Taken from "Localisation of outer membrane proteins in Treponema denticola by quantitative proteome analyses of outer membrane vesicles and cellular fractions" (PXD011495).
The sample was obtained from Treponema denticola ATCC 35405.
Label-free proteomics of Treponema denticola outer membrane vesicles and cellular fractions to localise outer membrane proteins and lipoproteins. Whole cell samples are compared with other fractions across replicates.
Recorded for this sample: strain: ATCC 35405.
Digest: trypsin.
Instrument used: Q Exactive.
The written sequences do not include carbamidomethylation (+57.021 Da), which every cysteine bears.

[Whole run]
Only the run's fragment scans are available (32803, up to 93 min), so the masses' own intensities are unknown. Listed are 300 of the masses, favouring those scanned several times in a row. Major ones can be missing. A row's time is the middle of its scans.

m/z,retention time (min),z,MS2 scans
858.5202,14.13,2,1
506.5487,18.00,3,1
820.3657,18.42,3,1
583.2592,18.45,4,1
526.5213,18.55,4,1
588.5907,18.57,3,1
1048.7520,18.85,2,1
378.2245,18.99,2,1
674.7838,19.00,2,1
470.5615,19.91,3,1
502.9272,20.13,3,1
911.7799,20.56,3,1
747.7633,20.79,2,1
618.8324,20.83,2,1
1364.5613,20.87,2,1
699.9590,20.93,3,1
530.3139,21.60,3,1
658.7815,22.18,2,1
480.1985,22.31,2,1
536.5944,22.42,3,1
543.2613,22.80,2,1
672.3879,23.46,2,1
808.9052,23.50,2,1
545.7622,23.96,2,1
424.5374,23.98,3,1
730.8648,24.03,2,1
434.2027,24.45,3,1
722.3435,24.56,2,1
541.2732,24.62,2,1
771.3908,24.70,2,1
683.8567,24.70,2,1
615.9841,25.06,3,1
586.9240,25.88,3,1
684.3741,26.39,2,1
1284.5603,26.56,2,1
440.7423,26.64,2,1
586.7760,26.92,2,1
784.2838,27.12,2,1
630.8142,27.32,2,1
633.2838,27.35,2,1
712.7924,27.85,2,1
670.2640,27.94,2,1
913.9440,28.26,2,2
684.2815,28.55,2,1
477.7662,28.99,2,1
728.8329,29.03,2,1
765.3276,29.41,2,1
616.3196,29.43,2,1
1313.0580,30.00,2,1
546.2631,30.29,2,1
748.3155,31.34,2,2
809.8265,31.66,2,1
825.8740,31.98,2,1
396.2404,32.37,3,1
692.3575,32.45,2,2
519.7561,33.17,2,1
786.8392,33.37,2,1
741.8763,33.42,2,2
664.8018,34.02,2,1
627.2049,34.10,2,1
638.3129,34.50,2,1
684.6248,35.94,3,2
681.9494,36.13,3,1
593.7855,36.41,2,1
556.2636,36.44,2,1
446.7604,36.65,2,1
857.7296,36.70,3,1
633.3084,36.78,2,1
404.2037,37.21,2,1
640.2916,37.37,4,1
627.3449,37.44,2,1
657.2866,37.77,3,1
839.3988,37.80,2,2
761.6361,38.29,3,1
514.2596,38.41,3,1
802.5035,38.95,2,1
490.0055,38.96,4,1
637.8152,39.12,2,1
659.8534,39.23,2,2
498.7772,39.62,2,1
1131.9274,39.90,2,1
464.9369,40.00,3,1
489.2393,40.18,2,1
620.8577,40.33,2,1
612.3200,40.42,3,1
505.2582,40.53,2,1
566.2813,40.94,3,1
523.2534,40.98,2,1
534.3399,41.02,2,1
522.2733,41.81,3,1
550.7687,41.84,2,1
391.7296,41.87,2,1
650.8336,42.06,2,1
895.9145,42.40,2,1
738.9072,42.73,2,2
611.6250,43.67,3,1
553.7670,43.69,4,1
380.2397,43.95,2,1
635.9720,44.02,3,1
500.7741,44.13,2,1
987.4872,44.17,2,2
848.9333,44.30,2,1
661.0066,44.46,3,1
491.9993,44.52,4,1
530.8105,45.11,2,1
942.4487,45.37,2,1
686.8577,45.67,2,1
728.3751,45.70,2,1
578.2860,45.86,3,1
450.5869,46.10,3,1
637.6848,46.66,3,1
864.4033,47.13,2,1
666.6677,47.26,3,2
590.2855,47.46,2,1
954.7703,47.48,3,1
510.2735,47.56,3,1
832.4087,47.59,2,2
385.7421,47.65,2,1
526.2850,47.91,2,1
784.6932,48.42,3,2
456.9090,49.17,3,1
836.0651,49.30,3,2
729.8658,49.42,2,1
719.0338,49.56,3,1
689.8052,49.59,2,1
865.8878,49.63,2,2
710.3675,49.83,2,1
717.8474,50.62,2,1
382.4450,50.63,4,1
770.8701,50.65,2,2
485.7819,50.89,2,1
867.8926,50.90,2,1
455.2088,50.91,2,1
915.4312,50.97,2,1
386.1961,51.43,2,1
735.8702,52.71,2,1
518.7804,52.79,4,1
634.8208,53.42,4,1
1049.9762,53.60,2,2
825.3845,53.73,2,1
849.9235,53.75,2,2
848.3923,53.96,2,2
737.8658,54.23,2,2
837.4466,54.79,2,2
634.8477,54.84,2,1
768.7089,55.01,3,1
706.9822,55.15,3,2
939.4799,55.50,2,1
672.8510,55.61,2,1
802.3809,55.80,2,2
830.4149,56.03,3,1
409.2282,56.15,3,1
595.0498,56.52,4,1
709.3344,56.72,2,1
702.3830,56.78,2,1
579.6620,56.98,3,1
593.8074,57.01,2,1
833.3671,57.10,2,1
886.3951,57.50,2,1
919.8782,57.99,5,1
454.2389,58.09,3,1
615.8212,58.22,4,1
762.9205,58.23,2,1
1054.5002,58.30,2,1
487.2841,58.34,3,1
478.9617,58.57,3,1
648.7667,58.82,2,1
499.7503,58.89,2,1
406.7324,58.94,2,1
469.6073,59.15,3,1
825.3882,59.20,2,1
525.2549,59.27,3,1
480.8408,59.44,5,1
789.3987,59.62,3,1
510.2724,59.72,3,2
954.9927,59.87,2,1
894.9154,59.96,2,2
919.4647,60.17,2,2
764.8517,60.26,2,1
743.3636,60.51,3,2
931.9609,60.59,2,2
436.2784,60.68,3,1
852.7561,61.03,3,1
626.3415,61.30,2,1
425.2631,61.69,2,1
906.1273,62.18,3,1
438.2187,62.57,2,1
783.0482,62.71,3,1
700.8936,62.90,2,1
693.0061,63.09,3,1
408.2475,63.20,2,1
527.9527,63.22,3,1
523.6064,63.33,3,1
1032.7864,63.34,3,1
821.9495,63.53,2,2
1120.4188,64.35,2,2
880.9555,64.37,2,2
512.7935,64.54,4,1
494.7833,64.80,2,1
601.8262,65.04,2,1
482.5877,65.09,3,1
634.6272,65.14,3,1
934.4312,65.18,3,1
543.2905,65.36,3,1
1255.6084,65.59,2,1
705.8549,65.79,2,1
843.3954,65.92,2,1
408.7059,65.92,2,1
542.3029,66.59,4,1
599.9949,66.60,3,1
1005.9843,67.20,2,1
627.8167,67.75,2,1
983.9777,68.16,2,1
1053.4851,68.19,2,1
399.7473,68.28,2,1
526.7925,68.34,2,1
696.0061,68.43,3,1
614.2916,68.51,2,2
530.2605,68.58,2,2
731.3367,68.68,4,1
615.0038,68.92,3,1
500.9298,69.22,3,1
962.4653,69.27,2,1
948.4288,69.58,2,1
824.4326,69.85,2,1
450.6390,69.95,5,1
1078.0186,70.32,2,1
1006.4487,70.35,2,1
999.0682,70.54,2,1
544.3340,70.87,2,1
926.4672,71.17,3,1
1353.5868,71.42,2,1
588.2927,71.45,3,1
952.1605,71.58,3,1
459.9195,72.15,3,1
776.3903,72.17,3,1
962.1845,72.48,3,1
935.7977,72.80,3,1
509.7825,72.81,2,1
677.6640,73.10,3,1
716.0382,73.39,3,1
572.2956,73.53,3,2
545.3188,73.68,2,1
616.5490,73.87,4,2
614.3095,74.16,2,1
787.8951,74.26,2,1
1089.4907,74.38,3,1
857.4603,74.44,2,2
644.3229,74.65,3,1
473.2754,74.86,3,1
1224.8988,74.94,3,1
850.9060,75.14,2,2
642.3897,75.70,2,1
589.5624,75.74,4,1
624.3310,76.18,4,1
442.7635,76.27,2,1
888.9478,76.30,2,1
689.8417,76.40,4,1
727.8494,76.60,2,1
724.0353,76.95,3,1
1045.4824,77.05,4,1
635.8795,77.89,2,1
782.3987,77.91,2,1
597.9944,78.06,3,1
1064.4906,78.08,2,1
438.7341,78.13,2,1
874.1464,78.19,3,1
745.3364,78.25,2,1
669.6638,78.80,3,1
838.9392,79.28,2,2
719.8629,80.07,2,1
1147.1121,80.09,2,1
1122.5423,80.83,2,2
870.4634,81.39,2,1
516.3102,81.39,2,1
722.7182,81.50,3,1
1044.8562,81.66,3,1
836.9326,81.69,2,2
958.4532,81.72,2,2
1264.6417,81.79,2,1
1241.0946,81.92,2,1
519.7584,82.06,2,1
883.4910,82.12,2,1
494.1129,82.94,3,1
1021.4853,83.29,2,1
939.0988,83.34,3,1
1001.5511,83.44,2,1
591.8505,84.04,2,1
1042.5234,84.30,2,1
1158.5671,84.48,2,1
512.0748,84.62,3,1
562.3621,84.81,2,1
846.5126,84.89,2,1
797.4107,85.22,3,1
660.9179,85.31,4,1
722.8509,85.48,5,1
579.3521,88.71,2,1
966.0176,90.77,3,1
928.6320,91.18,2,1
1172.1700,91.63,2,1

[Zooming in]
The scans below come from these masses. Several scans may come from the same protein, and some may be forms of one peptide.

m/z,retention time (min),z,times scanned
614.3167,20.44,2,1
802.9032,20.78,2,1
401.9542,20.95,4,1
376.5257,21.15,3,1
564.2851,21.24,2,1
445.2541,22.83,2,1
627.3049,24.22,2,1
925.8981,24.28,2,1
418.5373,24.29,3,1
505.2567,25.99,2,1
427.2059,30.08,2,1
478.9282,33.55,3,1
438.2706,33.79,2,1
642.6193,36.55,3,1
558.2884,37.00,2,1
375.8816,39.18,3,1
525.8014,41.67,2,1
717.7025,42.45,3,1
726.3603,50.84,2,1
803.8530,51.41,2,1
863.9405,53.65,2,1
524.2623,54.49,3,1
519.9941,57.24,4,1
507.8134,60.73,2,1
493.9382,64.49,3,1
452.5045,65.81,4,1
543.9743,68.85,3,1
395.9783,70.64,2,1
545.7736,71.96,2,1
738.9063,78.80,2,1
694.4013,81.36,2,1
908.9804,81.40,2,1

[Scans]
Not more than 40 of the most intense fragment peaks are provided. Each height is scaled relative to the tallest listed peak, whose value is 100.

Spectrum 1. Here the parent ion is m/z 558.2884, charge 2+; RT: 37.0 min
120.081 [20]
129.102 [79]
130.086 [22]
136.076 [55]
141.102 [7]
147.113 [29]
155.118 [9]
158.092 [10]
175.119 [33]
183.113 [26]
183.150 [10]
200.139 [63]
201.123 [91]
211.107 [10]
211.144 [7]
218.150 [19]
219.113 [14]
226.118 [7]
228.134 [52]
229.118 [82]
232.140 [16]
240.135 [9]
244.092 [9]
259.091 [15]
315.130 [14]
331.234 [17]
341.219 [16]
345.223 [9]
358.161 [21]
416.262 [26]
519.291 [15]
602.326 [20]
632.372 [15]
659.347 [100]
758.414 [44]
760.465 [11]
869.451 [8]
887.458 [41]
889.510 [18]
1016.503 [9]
Fragment annotation: nothing assigned
Sequence: no confident match

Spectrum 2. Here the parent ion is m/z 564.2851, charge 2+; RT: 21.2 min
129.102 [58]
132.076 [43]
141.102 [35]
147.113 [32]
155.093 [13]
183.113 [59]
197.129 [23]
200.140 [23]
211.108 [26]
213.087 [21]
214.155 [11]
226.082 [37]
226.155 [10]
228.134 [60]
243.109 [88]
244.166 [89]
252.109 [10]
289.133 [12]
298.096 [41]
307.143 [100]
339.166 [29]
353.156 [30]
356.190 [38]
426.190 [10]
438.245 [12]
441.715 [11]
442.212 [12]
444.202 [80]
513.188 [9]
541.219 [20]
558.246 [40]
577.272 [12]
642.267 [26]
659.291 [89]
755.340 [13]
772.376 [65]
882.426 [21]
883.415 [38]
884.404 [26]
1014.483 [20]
Fragment annotation: 147.113 [y1], 307.143 [y2], 444.202 [y3], 558.246 [y4], 659.291 [y5], 772.376 [y6], 1014.483 [y8], 228.134 [b2], 356.190 [b3], 129.102 [y1-18], 289.133 [y2-18], 426.190 [y3-18], 541.219 [y4-17], 642.267 [y5-17], 755.340 [y6-17], 882.426 [y7-18], 883.415 [y7-17], 441.715 [y7-18^2], 442.212 [y7-17^2], 211.108 [b2-17], 339.166 [b3-17], 200.140 [a2], 243.109 [int NQ], 252.109 [int NH], 298.096 [int HC], 353.156 [int TNH], 513.188 [int TNHC]
Sequence: INQLTNHCK
Match probability: 99%
Also possible: none
From: Small ribosomal subunit protein uS15 (rpsO, Q73NW2)

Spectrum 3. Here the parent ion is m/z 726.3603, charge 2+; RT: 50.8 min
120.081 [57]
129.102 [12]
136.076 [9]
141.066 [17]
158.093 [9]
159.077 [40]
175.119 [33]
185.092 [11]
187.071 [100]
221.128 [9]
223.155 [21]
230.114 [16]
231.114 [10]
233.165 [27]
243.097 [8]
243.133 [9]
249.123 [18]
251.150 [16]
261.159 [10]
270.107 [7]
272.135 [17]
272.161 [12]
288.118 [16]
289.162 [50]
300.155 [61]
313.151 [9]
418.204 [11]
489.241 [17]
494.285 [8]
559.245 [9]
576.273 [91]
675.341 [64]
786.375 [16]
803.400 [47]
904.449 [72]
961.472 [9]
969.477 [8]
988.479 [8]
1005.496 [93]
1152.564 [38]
Fragment annotation: 175.119 [y1], 289.162 [y2], 418.204 [y3], 489.241 [y4], 576.273 [y5], 675.341 [y6], 803.400 [y7], 904.449 [y8], 1005.496 [y9], 1152.564 [y10], 187.071 [b2], 300.155 [b3], 158.093 [y1-17], 272.135 [y2-17], 559.245 [y5-17], 786.375 [y7-17], 159.077 [a2], 272.161 [a3], 221.128 [int FT-28], 230.114 [int TQ], 231.114 [int FT-18], 233.165 [int LF-28], 243.133 [int EL], 249.123 [int FT], 261.159 [int LF], 270.107 [int SAE-18], 288.118 [int SAE], 120.081 [Imm-F]
Sequence: GELFTTQVSAENR
Match probability: 99%
Also possible: none
From: DNA-binding protein (TDE_0865, Q73PD4)

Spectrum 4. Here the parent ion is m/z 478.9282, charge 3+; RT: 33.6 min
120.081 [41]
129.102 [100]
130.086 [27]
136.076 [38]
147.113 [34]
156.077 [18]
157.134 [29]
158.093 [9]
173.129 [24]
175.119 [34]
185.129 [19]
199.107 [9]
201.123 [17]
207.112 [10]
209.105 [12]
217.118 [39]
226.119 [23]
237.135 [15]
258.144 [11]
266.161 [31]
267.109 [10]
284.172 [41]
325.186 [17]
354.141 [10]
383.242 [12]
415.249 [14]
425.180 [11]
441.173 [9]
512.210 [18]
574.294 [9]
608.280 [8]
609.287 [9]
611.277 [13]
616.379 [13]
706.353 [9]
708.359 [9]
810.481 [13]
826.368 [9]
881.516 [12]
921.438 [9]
Fragment annotation: 147.113 [y1], 284.172 [y2], 383.242 [y3], 810.481 [y7], 881.516 [y8], 201.123 [b2], 129.102 [y1-18], 130.086 [y1-17], 266.161 [y2-18], 706.353 [b7-18], 921.438 [b9-18], 173.129 [a2], 354.141 [int SEH], 425.180 [int SEHA], 441.173 [int SSEH]
Sequence: LSSEHAVQSIVHK
Match probability: 99%
Also possible: none
From: Uncharacterized protein (TDE_0938, Q73P61)

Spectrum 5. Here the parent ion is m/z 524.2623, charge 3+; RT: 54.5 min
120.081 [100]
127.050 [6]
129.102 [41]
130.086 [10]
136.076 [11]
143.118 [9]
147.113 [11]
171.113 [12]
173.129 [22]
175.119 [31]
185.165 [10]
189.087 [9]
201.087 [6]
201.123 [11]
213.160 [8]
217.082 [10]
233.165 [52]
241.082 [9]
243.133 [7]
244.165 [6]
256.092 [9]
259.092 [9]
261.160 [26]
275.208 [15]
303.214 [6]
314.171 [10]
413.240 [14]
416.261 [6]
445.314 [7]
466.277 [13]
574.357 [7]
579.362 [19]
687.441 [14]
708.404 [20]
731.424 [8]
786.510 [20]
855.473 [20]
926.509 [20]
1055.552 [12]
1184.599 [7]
Fragment annotation: 175.119 [y1], 303.214 [y2], 466.277 [y3], 579.362 [y4], 708.404 [y5], 855.473 [y6], 926.509 [y7], 1055.552 [y8], 1184.599 [y9], 171.113 [b2], 143.118 [a2], 189.087 [int SE-28], 201.087 [int EA], 217.082 [int SE], 241.082 [int EE-18], 243.133 [int EL], 259.092 [int EE], 120.081 [Imm-F], 136.076 [Imm-Y]
Sequence: LGSEEEAFELYKR
Match probability: 99%
Also possible: none
From: Uncharacterized protein (TDE_0938, Q73P61)
Further peaks fit a co-eluting peptide: FLVLEAVKK (2+, m/z 523.83): 147.113 [y1], 261.160 [b2], 275.208 [y2], 445.314 [y4], 574.357 [y5], 687.441 [y6], 786.510 [y7]

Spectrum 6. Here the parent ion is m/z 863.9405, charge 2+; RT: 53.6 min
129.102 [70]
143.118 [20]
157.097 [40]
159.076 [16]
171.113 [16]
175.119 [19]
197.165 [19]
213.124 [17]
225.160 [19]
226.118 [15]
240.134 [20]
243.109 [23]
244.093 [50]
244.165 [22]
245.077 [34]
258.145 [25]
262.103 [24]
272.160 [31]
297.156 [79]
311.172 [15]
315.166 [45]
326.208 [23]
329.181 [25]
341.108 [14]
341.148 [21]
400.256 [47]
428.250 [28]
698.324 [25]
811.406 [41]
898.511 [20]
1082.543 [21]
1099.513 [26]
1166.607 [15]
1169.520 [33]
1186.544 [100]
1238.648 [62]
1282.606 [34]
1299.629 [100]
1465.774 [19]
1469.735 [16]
Fragment annotation: 262.103 [y2], 1099.513 [y9], 1186.544 [y10], 1299.629 [y11], 1469.735 [y13], 157.097 [b2], 258.145 [b3], 315.166 [b4], 428.250 [b5], 898.511 [b9], 1238.648 [b12], 1465.774 [b14], 244.093 [y2-18], 245.077 [y2-17], 1169.520 [y10-17], 1282.606 [y11-17], 240.134 [b3-18], 297.156 [b4-18], 129.102 [a2], 400.256 [a5], 143.118 [int GI-28], 159.076 [int TG], 171.113 [int GI], 226.118 [int PQ], 243.109 [int NQ], 272.160 [int TGI], 341.148 [int PQD]
Sequence: GVTGIISNRPQDLNQD
Match probability: 99%
Also possible: none
From: Glycerophosphoryl diester phosphodiesterase, putative (TDE_0799, Q73PK0)

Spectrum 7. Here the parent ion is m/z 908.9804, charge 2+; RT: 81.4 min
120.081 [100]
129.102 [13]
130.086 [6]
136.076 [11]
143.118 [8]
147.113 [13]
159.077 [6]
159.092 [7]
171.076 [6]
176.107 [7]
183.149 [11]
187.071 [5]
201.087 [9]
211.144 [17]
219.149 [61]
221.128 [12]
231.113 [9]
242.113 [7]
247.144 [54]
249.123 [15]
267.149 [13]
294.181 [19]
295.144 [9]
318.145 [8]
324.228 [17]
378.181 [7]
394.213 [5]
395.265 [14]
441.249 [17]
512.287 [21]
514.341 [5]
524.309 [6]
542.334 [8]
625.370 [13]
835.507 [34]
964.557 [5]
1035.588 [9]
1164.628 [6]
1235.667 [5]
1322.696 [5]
Fragment annotation: 147.113 [y1], 294.181 [y2], 441.249 [y3], 512.287 [y4], 625.370 [y5], 835.507 [y7], 964.557 [y8], 1035.588 [y9], 1164.628 [y10], 1235.667 [y11], 1322.696 [y12], 247.144 [b2], 394.213 [b3], 129.102 [y1-18], 130.086 [y1-17], 219.149 [a2], 159.077 [int SA], 183.149 [int PL-28], 201.087 [int AE], 211.144 [int PL], 221.128 [int FT-28], 231.113 [int FT-18], 249.123 [int FT], 267.149 [int FF-28], 295.144 [int FF], 324.228 [int PLL], 395.265 [int PLLA], 542.334 [int PLLAF], 120.081 [Imm-F]
Sequence: VFFTSAEAEPLLAFFK
Match probability: 99%
Also possible: none
From: Uncharacterized protein (TDE_0938, Q73P61)

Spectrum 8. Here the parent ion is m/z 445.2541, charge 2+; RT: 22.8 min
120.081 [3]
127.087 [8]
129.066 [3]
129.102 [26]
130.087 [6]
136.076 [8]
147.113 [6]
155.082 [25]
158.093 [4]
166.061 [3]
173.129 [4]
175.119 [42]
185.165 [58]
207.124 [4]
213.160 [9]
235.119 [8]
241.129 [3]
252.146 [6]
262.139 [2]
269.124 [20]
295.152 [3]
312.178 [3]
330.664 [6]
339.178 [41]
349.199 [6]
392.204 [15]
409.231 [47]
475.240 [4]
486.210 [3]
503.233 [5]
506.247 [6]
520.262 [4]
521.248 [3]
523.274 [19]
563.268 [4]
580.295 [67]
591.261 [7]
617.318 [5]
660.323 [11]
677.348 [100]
Fragment annotation: 175.119 [y1], 312.178 [y2], 409.231 [y3], 523.274 [y4], 262.139 [y4^2], 580.295 [y5], 677.348 [y6], 339.178 [y6^2], 213.160 [b2], 158.093 [y1-17], 295.152 [y2-17], 392.204 [y3-17], 506.247 [y4-17], 563.268 [y5-17], 660.323 [y6-17], 330.664 [y6-17^2], 185.165 [a2], 127.087 [int PG-28], 155.082 [int PG], 207.124 [int PH-28], 235.119 [int PH], 269.124 [int PGN], 503.233 [int PGNPH]
Sequence: VLPGNPHR
Match probability: 99%
Also possible: none
From: Glycerophosphoryl diester phosphodiesterase, putative (TDE_0799, Q73PK0)

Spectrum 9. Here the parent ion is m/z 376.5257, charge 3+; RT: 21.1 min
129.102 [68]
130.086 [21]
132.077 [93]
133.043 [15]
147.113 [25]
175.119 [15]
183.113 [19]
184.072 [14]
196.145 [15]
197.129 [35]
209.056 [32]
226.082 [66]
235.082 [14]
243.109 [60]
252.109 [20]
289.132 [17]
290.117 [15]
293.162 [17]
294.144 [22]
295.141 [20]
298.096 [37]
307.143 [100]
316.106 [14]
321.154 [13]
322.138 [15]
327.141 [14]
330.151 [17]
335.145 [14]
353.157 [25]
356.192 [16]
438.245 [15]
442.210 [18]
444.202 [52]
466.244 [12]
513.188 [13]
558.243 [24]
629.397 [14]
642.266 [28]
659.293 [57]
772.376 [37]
Same neutral mass as scan 2, in a different charge state and at about the same time. The peaks in common include that scan's b3, y1, y2, y3, y4, y5 and y6.
Fragment annotation: 147.113 [y1], 307.143 [y2], 444.202 [y3], 558.243 [y4], 659.293 [y5], 330.151 [y5^2], 772.376 [y6], 356.192 [b3], 129.102 [y1-18], 130.086 [y1-17], 289.132 [y2-18], 290.117 [y2-17], 642.266 [y5-17], 442.210 [y7-17^2], 335.145 [int TNH-18], 353.157 [int TNH], 466.244 [int LTNH], 513.188 [int TNHC], 133.043 [Imm-C(cam)]
Sequence: INQLTNHCK
Match probability: 99%
Also possible: none
From: Small ribosomal subunit protein uS15 (rpsO, Q73NW2)

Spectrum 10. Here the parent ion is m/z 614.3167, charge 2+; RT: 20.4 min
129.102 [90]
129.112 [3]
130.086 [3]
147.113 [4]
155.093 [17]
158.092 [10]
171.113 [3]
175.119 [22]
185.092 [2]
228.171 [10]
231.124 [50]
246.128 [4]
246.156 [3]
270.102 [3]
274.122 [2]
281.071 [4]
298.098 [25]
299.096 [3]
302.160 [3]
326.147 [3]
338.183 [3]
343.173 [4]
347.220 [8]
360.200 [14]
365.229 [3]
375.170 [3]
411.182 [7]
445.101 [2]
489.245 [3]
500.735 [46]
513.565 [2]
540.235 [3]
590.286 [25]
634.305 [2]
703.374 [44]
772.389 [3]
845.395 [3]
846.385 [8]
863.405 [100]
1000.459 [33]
Fragment annotation: 175.119 [y1], 246.156 [y2], 360.200 [y3], 489.245 [y4], 590.286 [y5], 703.374 [y6], 863.405 [y7], 1000.459 [y8], 500.735 [y8^2], 228.171 [b2], 365.229 [b3], 158.092 [y1-17], 343.173 [y3-17], 845.395 [y7-18], 846.385 [y7-17], 347.220 [b3-18], 246.128 [int CI-28], 270.102 [int HC-28], 274.122 [int CI], 298.098 [int HC], 375.170 [int CIT], 411.182 [int HCI], 129.112 [Imm-R]
Sequence: VKHCITENAR
Match probability: 99%
Also possible: none
From: Kinase, GHMP family (TDE_0455, Q73QI8)

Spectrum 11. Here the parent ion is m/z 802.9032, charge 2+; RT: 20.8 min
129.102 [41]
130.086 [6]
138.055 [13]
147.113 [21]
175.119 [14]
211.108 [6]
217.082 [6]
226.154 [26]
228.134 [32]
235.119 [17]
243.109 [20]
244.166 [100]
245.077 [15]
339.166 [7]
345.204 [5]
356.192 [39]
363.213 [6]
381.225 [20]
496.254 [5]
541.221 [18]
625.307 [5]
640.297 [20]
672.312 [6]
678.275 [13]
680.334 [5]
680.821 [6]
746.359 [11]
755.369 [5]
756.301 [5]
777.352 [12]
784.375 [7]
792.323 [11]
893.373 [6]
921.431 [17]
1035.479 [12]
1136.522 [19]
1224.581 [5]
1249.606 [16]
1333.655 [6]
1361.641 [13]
Compared with scan 2, the neutral mass is about 477.24 Da heavier. The peaks in common include scan 2's b2, b3 and y1. Shifted by that mass: scan 2's y2 to 784.375 (y6 here), y3 to 921.431 (y7 here), y4 to 1035.479 (y8 here), y5 to 1136.522 (y9 here), y6 to 1249.606 (y10 here).
Fragment annotation: 147.113 [y1], 244.166 [y2], 381.225 [y3], 496.254 [y4], 784.375 [y6], 921.431 [y7], 1035.479 [y8], 1136.522 [y9], 1249.606 [y10], 625.307 [y10^2], 746.359 [y12^2], 228.134 [b2], 356.192 [b3], 1224.581 [b10], 1361.641 [b11], 129.102 [y1-18], 130.086 [y1-17], 226.154 [y2-18], 363.213 [y3-18], 680.334 [y11-18^2], 680.821 [y11-17^2], 211.108 [b2-17], 339.166 [b3-17], 672.312 [b11-18^2], 235.119 [int HP], 243.109 [int NQ], 541.221 [int HCKD]
Sequence: INQLTNHCKDHPK
Match probability: 99%
Also possible: none
From: Small ribosomal subunit protein uS15 (rpsO, Q73NW2)

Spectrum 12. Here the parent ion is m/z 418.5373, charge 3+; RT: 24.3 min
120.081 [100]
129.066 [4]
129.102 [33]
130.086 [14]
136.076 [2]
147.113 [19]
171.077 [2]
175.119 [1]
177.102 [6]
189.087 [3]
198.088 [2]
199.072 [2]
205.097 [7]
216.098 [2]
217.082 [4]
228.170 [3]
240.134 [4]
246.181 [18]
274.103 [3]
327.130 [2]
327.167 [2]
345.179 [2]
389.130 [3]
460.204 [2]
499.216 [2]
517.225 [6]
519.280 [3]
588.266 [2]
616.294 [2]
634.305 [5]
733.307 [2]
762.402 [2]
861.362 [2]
Fragment annotation: 147.113 [y1], 246.181 [y2], 519.280 [y5], 634.305 [y6], 762.402 [y7], 205.097 [b2], 129.102 [y1-18], 130.086 [y1-17], 228.170 [y2-18], 616.294 [y6-18], 177.102 [a2], 129.066 [int GA], 189.087 [int SE-28], 198.088 [int GAS-18], 199.072 [int SE-18], 216.098 [int GAS], 217.082 [int SE], 274.103 [int DTG], 327.167 [int SEK-18], 345.179 [int SEK], 389.130 [int DTGD], 460.204 [int SEKD], 120.081 [Imm-F]
Sequence: FGASEKDTGDVK
Match probability: 99%
Also possible: none
From: Small ribosomal subunit protein uS15 (rpsO, Q73NW2)

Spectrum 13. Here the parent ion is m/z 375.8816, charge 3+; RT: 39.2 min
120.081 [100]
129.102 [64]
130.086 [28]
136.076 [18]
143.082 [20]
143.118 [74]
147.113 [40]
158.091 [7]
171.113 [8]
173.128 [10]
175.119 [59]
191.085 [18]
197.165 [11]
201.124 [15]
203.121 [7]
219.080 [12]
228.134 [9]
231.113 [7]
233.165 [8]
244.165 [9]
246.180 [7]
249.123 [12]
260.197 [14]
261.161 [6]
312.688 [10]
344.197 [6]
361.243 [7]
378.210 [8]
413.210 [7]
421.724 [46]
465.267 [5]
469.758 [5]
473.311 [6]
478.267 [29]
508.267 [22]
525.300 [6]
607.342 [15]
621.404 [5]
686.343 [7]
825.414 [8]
Fragment annotation: 175.119 [y1], 525.300 [y4], 312.688 [y5^2], 378.210 [y6^2], 421.724 [y7^2], 478.267 [y8^2], 171.113 [b2], 158.091 [y1-17], 607.342 [y5-17], 825.414 [y7-17], 413.210 [y7-17^2], 469.758 [y8-17^2], 143.118 [a2], 173.128 [int IS-28], 191.085 [int SM-28], 201.124 [int IS], 219.080 [int SM]
Sequence: GLISMVGHRR
Match probability: 99%
Also possible: none
From: Small ribosomal subunit protein uS15 (rpsO, Q73NW2)

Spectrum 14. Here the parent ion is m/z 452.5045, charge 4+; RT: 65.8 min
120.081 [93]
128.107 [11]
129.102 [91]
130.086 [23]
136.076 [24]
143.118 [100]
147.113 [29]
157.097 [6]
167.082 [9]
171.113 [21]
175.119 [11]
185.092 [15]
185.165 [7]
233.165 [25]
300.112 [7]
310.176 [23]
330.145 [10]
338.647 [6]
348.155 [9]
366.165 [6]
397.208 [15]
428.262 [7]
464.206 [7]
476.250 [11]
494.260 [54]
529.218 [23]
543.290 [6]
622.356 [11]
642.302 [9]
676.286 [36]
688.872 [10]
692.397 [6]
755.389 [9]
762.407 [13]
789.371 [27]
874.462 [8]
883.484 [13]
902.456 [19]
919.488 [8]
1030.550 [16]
Fragment annotation: 147.113 [y1], 310.176 [y2], 397.208 [y3], 494.260 [y4], 622.356 [y5], 688.872 [y11^2], 762.407 [y12^2], 171.113 [b2], 129.102 [y1-18], 130.086 [y1-17], 476.250 [y4-18], 143.118 [a2], 157.097 [int PS-28], 167.082 [int PS-18], 185.092 [int PS], 330.145 [int PSY-18], 348.155 [int PSY], 464.206 [int FCR], 529.218 [int CRPD], 120.081 [Imm-F], 136.076 [Imm-Y]
Sequence: GLLFCRPDILKPSYK
Match probability: 99%
Also possible: none
From: Glycerophosphoryl diester phosphodiesterase, putative (TDE_0799, Q73PK0)

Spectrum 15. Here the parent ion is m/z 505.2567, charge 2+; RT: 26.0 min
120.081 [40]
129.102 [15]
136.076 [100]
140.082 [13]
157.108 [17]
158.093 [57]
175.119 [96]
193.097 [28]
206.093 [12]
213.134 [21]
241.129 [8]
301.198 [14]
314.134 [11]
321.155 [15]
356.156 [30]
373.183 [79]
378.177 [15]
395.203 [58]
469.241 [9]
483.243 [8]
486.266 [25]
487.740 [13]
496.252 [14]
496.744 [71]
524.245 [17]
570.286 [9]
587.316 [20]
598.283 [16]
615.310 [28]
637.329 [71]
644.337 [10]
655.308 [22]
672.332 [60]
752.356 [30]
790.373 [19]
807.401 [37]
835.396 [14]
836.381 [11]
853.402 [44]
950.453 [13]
Fragment annotation: 175.119 [y1], 395.203 [y3], 524.245 [y4], 637.329 [y5], 752.356 [y6], 853.402 [y7], 373.183 [b3], 486.266 [b4], 615.310 [b5], 672.332 [b6], 835.396 [b7], 157.108 [y1-18], 158.093 [y1-17], 321.155 [y2-17], 378.177 [y3-17], 836.381 [y7-17], 241.129 [b2-17], 356.156 [b3-17], 469.241 [b4-17], 598.283 [b5-17], 655.308 [b6-17], 587.316 [a5], 644.337 [a6], 807.401 [a7], 496.252 [parent-18^2], 496.744 [parent-17^2], 136.076 [Imm-Y]
Sequence: RTDIEGYR
Match probability: 99%
Also possible: none
From: Small ribosomal subunit protein uS15 (rpsO, Q73NW2)

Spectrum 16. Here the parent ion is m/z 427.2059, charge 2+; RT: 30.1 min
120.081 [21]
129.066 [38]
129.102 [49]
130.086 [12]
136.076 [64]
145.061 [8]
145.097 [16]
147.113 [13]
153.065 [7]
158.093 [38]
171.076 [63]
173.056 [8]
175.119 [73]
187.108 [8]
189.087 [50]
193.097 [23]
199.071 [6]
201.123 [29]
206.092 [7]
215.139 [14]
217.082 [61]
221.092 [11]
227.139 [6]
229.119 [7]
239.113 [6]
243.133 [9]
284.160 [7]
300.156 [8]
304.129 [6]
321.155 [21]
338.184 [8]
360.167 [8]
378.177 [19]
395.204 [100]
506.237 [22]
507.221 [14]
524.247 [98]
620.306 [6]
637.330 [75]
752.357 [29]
Against scan 15, this peptide measures about 156.10 Da lighter. Recurring here: scan 15's y1, y3, y4, y5 and y6. Moved by the same mass: that scan's b3 to 217.082 (b2 here).
Fragment annotation: 175.119 [y1], 338.184 [y2], 395.204 [y3], 524.247 [y4], 637.330 [y5], 752.357 [y6], 217.082 [b2], 158.093 [y1-17], 321.155 [y2-17], 378.177 [y3-17], 506.237 [y4-18], 507.221 [y4-17], 620.306 [y5-17], 199.071 [b2-18], 189.087 [a2], 193.097 [int GY-28], 201.123 [int DI-28], 215.139 [int IE-28], 221.092 [int GY], 229.119 [int DI], 243.133 [int IE], 300.156 [int IEG], 136.076 [Imm-Y]
Sequence: TDIEGYR
Match probability: 99%
Also possible: none
From: Small ribosomal subunit protein uS15 (rpsO, Q73NW2)

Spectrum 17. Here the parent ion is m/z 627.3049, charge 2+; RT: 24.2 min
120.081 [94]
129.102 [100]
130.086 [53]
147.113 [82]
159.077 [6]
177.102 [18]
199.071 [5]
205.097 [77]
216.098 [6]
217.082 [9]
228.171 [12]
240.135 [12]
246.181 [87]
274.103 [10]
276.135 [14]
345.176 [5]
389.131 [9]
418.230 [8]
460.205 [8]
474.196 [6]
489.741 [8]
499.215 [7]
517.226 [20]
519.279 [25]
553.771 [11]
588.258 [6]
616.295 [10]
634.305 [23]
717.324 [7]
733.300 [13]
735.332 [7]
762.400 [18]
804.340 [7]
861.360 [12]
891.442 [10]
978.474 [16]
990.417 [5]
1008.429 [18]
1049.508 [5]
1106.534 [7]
Same neutral mass as scan 12, at another charge and at about the same time. Shared peaks include scan 12's b2, y1, y2, y5, y6 and y7.
Fragment annotation: 147.113 [y1], 246.181 [y2], 418.230 [y4], 519.279 [y5], 634.305 [y6], 762.400 [y7], 891.442 [y8], 978.474 [y9], 489.741 [y9^2], 1049.508 [y10], 1106.534 [y11], 553.771 [y11^2], 205.097 [b2], 276.135 [b3], 735.332 [b7], 1008.429 [b10], 129.102 [y1-18], 130.086 [y1-17], 228.171 [y2-18], 616.295 [y6-18], 474.196 [b5-18], 717.324 [b7-18], 990.417 [b10-18], 177.102 [a2], 159.077 [int AS], 199.071 [int SE-18], 216.098 [int GAS], 217.082 [int SE], 274.103 [int DTG], 345.176 [int SEK], 389.131 [int DTGD], 460.205 [int SEKD], 120.081 [Imm-F]
Sequence: FGASEKDTGDVK
Match probability: 99%
Also possible: none
From: Small ribosomal subunit protein uS15 (rpsO, Q73NW2)

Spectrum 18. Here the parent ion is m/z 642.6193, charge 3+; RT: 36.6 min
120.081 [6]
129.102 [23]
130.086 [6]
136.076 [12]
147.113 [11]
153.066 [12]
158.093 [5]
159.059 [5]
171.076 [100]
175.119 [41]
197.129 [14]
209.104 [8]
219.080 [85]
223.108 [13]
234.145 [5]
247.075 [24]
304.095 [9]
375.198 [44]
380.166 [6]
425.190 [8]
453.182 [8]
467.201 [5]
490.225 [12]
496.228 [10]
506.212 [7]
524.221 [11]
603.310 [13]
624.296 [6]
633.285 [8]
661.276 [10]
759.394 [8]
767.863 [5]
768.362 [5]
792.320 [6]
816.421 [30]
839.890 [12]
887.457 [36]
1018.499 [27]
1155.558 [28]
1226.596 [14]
Fragment annotation: 175.119 [y1], 375.198 [y3], 490.225 [y4], 603.310 [y5], 759.394 [y7], 816.421 [y8], 887.457 [y9], 1018.499 [y10], 1155.558 [y11], 1226.596 [y12], 767.863 [y16^2], 839.890 [y18^2], 247.075 [b2], 304.095 [b3], 158.093 [y1-17], 219.080 [a2], 209.104 [int HA], 768.362 [y16^2 iso1]
Sequence: DMGSGGGHAHMAGGVIDAER picked at isotope +1
Match probability: 99%
Also possible: none
From: DHH superfamily protein, subfamily 1 (TDE_0027, Q73RQ8)

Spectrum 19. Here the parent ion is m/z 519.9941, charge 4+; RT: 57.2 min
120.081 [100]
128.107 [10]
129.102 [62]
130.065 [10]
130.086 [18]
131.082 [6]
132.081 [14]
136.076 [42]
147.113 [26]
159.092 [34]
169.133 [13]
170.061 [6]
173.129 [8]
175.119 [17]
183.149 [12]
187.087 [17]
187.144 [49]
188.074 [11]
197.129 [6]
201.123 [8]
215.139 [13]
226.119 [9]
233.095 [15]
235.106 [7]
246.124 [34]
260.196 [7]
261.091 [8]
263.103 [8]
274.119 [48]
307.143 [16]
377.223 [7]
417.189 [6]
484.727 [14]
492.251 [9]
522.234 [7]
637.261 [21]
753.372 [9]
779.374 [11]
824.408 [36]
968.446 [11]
Fragment annotation: 147.113 [y1], 307.143 [y2], 522.234 [y4], 637.261 [y5], 968.446 [b7], 484.727 [b7^2], 129.102 [y1-18], 130.086 [y1-17], 417.189 [y3-18], 120.081 [Imm-F], 136.076 [Imm-Y]
Sequence: RKEYEFDFNPIDSQCK picked at isotope +1
Match probability: 90%
Also possible: none
From: Queuine tRNA-ribosyltransferase (tgt, Q73QK5)

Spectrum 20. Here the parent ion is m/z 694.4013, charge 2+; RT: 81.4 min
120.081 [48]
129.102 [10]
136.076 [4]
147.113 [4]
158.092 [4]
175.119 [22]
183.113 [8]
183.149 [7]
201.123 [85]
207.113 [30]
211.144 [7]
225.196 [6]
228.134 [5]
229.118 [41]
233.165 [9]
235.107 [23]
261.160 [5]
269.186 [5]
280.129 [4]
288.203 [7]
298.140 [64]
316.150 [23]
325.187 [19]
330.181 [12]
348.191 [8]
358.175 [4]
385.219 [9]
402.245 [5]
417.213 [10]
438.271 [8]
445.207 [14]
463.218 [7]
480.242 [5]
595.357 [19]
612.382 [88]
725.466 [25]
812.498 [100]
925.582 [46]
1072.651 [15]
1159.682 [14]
Fragment annotation: 175.119 [y1], 288.203 [y2], 402.245 [y3], 612.382 [y5], 725.466 [y6], 812.498 [y7], 925.582 [y8], 1072.651 [y9], 1159.682 [y10], 229.118 [b2], 316.150 [b3], 463.218 [b4], 158.092 [y1-17], 385.219 [y3-17], 595.357 [y5-17], 298.140 [b3-18], 445.207 [b4-18], 201.123 [a2], 183.149 [int LP-28], 207.113 [int SF-28], 211.144 [int LP], 228.134 [int LN], 233.165 [int FL-28], 235.107 [int SF], 261.160 [int FL], 325.187 [int PLN], 330.181 [int LSF-18], 348.191 [int LSF], 438.271 [int LPLN], 120.081 [Imm-F]
Sequence: DLSFLSLPLNLR
Match probability: 99%
Also possible: none
From: Kinase, GHMP family (TDE_0455, Q73QI8)

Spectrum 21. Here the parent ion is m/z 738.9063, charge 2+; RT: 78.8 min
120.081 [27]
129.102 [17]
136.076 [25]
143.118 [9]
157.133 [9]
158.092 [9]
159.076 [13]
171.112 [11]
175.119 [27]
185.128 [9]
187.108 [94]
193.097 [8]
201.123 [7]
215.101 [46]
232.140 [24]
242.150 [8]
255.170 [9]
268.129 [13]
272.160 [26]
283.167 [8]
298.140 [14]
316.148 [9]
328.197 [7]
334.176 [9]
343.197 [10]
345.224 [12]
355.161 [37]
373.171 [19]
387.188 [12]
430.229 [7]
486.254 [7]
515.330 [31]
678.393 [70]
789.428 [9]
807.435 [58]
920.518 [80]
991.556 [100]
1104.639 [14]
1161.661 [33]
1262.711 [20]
Fragment annotation: 175.119 [y1], 232.140 [y2], 345.224 [y3], 515.330 [y5], 678.393 [y6], 807.435 [y7], 920.518 [y8], 991.556 [y9], 1104.639 [y10], 1161.661 [y11], 1262.711 [y12], 215.101 [b2], 316.148 [b3], 373.171 [b4], 486.254 [b5], 158.092 [y1-17], 328.197 [y3-17], 789.428 [y7-18], 298.140 [b3-18], 355.161 [b4-18], 187.108 [a2], 143.118 [int GL-28], 157.133 [int LA-28], 159.076 [int TG], 171.112 [int GL], 185.128 [int LA], 201.123 [int VT], 242.150 [int GLA], 272.160 [int TGL], 334.176 [int YGL], 343.197 [int TGLA], 136.076 [Imm-Y]
Sequence: DVTGLALEYGLIGR
Match probability: 99%
Also possible: none
From: Uncharacterized protein (TDE_1484, Q73MM4)

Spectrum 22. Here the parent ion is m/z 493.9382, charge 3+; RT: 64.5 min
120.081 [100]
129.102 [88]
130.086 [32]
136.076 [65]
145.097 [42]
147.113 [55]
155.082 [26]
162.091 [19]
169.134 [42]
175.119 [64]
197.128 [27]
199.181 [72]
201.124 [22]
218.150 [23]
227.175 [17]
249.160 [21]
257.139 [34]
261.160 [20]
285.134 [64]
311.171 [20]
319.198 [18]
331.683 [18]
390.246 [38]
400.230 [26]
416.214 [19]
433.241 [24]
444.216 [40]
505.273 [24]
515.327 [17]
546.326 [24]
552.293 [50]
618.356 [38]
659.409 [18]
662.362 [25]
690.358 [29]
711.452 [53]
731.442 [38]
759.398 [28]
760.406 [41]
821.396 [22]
Fragment annotation: 147.113 [y1], 218.150 [y2], 319.198 [y3], 433.241 [y4], 546.326 [y5], 659.409 [y6], 444.216 [b4], 690.358 [b6], 821.396 [b7], 129.102 [y1-18], 130.086 [y1-17], 201.124 [y2-17], 416.214 [y4-17], 155.082 [b2-18], 145.097 [a2], 662.362 [a6], 120.081 [Imm-F]
Sequence: TADRVFMLINTAK
Match probability: 99%
Also possible: none
From: Uncharacterized protein (TDE_0938, Q73P61)

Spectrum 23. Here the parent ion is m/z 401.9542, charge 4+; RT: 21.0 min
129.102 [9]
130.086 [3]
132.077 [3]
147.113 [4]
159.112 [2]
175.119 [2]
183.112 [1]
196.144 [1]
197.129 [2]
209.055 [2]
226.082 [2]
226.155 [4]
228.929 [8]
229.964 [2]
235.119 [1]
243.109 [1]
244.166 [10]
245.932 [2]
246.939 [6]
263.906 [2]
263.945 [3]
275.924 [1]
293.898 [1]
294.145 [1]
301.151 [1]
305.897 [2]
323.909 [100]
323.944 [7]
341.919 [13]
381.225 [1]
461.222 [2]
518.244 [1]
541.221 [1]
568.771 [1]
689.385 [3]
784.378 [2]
The same neutral mass as scan 11, at another charge and at about the same time. Recurring here: that scan's y1, y2, y3 and y6.
Fragment annotation: 147.113 [y1], 244.166 [y2], 381.225 [y3], 784.378 [y6], 461.222 [y7^2], 518.244 [y8^2], 568.771 [y9^2], 129.102 [y1-18], 130.086 [y1-17], 226.155 [y2-18]
Sequence: INQLTNHCKDHPK
Match probability: 90%
Also possible: none
From: Small ribosomal subunit protein uS15 (rpsO, Q73NW2)

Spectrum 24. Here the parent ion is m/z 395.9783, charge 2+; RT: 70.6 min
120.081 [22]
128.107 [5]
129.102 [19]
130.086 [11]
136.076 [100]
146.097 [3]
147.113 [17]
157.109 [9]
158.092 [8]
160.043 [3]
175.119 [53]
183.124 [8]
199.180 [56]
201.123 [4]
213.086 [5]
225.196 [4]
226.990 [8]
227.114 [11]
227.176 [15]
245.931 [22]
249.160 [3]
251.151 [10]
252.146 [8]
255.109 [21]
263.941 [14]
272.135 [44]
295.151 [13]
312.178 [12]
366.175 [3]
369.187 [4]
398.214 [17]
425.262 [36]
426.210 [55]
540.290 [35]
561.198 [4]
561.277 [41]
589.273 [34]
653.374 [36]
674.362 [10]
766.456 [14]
Fragment annotation: nothing assigned
Sequence: unknown

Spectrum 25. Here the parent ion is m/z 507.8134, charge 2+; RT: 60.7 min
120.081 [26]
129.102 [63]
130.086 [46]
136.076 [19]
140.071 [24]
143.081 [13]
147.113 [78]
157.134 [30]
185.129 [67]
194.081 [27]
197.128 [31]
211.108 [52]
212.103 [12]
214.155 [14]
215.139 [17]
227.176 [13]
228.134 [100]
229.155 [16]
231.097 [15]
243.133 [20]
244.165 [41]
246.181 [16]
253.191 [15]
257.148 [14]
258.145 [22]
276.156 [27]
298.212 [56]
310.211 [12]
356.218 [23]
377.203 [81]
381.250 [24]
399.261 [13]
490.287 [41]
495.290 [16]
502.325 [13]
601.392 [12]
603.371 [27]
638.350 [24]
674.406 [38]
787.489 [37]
Fragment annotation: 147.113 [y1], 276.156 [y2], 377.203 [y3], 490.287 [y4], 603.371 [y5], 674.406 [y6], 787.489 [y7], 228.134 [b2], 129.102 [y1-18], 130.086 [y1-17], 258.145 [y2-18], 211.108 [b2-17], 157.134 [int IA-28], 185.129 [int IA], 197.128 [int LT-18], 215.139 [int LT], 227.176 [int LL], 231.097 [int TE], 298.212 [int IAL], 399.261 [int ALLT]
Sequence: VQIALLTEK
Match probability: 99%
Also possible: none
From: Small ribosomal subunit protein uS15 (rpsO, Q73NW2)

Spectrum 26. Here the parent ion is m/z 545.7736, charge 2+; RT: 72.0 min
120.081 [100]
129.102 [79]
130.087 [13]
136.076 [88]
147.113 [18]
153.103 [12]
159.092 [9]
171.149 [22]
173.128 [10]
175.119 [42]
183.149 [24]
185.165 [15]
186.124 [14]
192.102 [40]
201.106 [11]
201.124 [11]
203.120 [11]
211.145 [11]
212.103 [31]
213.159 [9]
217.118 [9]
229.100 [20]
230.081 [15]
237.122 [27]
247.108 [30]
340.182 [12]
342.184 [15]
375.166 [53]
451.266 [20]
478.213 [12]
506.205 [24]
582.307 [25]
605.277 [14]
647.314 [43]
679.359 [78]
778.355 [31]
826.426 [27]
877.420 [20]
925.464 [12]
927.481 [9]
Fragment annotation: 175.119 [y1], 451.266 [y3], 582.307 [y4], 679.359 [y5], 340.182 [y5^2], 826.426 [y6], 927.481 [y7], 247.108 [b2-18], 237.122 [a2], 201.106 [int PM-28], 229.100 [int PM], 342.184 [int PML], 120.081 [Imm-F], 136.076 [Imm-Y]
Sequence: YTFPMLYR
Match probability: 99%
Also possible: none
From: Uncharacterized protein (TDE_1484, Q73MM4)

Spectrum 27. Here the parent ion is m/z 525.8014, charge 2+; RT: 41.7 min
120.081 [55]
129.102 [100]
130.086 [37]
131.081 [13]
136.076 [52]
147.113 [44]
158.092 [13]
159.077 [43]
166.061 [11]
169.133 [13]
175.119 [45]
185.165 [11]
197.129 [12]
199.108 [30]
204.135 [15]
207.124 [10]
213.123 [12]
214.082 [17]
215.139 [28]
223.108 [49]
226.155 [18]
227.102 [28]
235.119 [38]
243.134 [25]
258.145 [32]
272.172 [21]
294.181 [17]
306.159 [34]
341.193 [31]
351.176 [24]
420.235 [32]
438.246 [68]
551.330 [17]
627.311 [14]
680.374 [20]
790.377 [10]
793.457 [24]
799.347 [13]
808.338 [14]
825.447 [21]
Fragment annotation: 147.113 [y1], 204.135 [y2], 341.193 [y3], 438.246 [y4], 551.330 [y5], 680.374 [y6], 793.457 [y7], 159.077 [b2], 258.145 [b3], 129.102 [y1-18], 130.086 [y1-17], 420.235 [y4-18], 131.081 [a2]
Sequence: TGVLELPHGK
Match probability: 99%
Also possible: none
From: Queuine tRNA-ribosyltransferase (tgt, Q73QK5)

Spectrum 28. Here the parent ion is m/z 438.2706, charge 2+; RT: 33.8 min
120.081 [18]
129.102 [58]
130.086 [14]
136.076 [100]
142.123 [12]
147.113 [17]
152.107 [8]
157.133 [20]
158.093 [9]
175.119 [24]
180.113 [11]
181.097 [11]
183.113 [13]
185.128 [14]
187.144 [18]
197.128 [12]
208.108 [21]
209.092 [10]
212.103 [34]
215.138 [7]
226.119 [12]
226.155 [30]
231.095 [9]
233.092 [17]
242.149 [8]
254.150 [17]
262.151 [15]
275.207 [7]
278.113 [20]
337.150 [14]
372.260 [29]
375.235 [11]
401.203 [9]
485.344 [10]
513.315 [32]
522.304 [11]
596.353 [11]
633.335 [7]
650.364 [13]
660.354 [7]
Fragment annotation: 147.113 [y1], 275.207 [y2], 372.260 [y3], 485.344 [y4], 278.113 [b2], 129.102 [y1-18], 130.086 [y1-17], 136.076 [Imm-Y]
Sequence: YNILPKK
Match probability: 99%
Also possible: none

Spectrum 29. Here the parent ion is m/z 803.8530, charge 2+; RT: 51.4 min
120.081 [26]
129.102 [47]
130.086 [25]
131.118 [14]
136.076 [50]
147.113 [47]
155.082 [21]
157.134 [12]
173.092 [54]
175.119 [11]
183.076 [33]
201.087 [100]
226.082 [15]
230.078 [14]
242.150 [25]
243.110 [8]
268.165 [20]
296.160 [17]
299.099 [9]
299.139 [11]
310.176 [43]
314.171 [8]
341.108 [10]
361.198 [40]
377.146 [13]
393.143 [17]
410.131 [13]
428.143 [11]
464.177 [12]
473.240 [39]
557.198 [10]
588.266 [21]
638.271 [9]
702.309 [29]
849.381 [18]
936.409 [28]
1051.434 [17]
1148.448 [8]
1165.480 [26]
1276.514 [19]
Fragment annotation: 147.113 [y1], 310.176 [y2], 473.240 [y3], 588.266 [y4], 702.309 [y5], 849.381 [y6], 936.409 [y7], 1051.434 [y8], 1165.480 [y9], 201.087 [b2], 314.171 [b3], 129.102 [y1-18], 130.086 [y1-17], 1148.448 [y9-17], 1276.514 [y10-17], 638.271 [y10-18^2], 183.076 [b2-18], 296.160 [b3-18], 173.092 [a2], 230.078 [int ND], 242.150 [int IQ], 243.110 [int QN], 377.146 [int FND], 393.143 [int NDY], 464.177 [int NDSF], 120.081 [Imm-F], 136.076 [Imm-Y]
Sequence: EAIQNDSFNDYYK
Match probability: 99%
Also possible: none
From: Queuine tRNA-ribosyltransferase (tgt, Q73QK5)

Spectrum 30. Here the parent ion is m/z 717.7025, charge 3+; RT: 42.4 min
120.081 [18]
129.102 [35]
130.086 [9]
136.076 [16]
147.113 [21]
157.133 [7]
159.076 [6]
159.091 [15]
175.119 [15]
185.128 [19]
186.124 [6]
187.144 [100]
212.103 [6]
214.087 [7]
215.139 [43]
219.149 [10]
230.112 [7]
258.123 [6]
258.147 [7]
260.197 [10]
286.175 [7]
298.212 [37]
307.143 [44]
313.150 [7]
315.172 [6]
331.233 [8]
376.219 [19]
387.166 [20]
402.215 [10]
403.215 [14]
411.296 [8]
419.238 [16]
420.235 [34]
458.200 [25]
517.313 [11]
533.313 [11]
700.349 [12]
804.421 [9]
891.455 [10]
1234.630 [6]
Fragment annotation: nothing assigned
Sequence: not identified

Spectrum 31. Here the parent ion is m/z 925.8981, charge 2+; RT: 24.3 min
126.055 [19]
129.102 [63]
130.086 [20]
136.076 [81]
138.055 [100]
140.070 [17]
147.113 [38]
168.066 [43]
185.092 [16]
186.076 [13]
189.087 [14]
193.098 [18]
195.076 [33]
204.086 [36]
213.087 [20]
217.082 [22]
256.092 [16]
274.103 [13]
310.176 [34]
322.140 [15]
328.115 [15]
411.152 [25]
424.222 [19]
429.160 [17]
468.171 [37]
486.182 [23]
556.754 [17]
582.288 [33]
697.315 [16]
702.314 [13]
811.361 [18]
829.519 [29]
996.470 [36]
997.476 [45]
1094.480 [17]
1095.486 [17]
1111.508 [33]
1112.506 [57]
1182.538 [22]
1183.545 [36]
Fragment annotation: nothing assigned
Sequence: unknown

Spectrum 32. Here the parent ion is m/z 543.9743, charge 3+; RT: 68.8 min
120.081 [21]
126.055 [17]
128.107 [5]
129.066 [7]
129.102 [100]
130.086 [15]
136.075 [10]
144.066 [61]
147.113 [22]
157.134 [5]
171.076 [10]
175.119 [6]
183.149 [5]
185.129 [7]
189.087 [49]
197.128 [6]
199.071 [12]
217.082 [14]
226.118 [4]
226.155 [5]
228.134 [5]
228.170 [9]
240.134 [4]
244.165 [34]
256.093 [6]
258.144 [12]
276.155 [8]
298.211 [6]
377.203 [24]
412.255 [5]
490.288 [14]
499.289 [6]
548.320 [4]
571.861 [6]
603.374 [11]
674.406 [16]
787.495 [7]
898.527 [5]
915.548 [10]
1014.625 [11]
Relative to scan 25, this peptide measures about 615.29 Da heavier. Recurring here: that scan's y1, y2, y3, y4, y5, y6 and y7.
Fragment annotation: 147.113 [y1], 276.155 [y2], 377.203 [y3], 490.288 [y4], 603.374 [y5], 674.406 [y6], 787.495 [y7], 915.548 [y8], 1014.625 [y9], 571.861 [y10^2], 217.082 [b2], 129.102 [y1-18], 130.086 [y1-17], 258.144 [y2-18], 898.527 [y8-17], 199.071 [b2-18], 256.093 [b3-18], 189.087 [a2], 157.134 [int IA-28], 185.129 [int IA], 228.134 [int VQ], 228.170 [int VK], 298.211 [int IAL], 412.255 [int VQIA]
Sequence: DTGDVKVQIALLTEK
Match probability: 99%
Also possible: none
From: Small ribosomal subunit protein uS15 (rpsO, Q73NW2)

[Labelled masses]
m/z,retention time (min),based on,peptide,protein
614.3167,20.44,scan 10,VKHCITENAR,"Kinase, GHMP family (Q73QI8)"
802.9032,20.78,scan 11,INQLTNHCKDHPK,rpsO
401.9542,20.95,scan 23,INQLTNHCKDHPK,rpsO
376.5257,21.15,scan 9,INQLTNHCK,rpsO
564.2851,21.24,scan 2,INQLTNHCK,rpsO
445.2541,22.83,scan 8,VLPGNPHR,"Glycerophosphoryl diester phosphodiesterase, putative (Q73PK0)"
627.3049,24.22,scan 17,FGASEKDTGDVK,rpsO
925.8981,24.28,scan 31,unassigned,-
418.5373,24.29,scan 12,FGASEKDTGDVK,rpsO
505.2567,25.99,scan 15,RTDIEGYR,rpsO
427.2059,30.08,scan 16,TDIEGYR,rpsO
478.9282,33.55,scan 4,LSSEHAVQSIVHK,Uncharacterized protein (Q73P61)
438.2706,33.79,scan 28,YNILPKK,-
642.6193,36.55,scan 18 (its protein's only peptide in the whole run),DMGSGGGHAHMAGGVIDAER picked at isotope +1,"DHH superfamily protein, subfamily 1 (Q73RQ8) (rests on one peptide)"
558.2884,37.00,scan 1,unassigned,-
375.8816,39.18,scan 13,GLISMVGHRR,rpsO
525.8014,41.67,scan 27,TGVLELPHGK,tgt
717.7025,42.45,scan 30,unassigned,-
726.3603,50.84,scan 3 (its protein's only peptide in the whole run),GELFTTQVSAENR,DNA-binding protein (Q73PD4) (rests on one peptide)
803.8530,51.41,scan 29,EAIQNDSFNDYYK,tgt
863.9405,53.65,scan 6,GVTGIISNRPQDLNQD,"Glycerophosphoryl diester phosphodiesterase, putative (Q73PK0)"
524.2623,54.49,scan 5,LGSEEEAFELYKR,Uncharacterized protein (Q73P61)
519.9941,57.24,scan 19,RKEYEFDFNPIDSQCK picked at isotope +1,tgt
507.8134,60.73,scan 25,VQIALLTEK,rpsO
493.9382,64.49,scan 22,TADRVFMLINTAK,Uncharacterized protein (Q73P61)
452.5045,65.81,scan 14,GLLFCRPDILKPSYK,"Glycerophosphoryl diester phosphodiesterase, putative (Q73PK0)"
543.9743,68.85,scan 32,DTGDVKVQIALLTEK,rpsO
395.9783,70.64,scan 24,unassigned,-
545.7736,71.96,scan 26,YTFPMLYR,Uncharacterized protein (Q73MM4)
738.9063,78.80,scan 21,DVTGLALEYGLIGR,Uncharacterized protein (Q73MM4)
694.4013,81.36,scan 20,DLSFLSLPLNLR,"Kinase, GHMP family (Q73QI8)"
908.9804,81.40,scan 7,VFFTSAEAEPLLAFFK,Uncharacterized protein (Q73P61)

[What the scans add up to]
- Scans 2, 9, 11, 12, 13, 15, 16, 17, 23, 25 and 32: 8 peptides of Small ribosomal subunit protein uS15 (rpsO, Q73NW2). These scans cover residues 15-48, 55-64 and 72-79 of its 89 residues.
- Scans 4, 5, 7 and 22: 4 peptides of Uncharacterized protein (TDE_0938, Q73P61). These scans cover residues 42-57, 64-76, 114-126 and 338-350 of its 403 residues.
- Scans 6, 8 and 14: 3 peptides of Glycerophosphoryl diester phosphodiesterase, putative (TDE_0799, Q73PK0). These scans cover residues 153-160, 202-216 and 244-259 of its 259 residues.
- Scans 10 and 20: 2 peptides of Kinase, GHMP family (TDE_0455, Q73QI8). These scans cover residues 207-218 and 285-294 of its 401 residues.
- Scans 19, 27 and 29: 3 peptides of Queuine tRNA-ribosyltransferase (tgt, Q73QK5). These scans cover residues 21-30, 297-312 and 356-368 of its 379 residues.
- Scans 21 and 26: 2 peptides of Uncharacterized protein (TDE_1484, Q73MM4). These scans cover residues 27-40 and 160-167 of its 169 residues.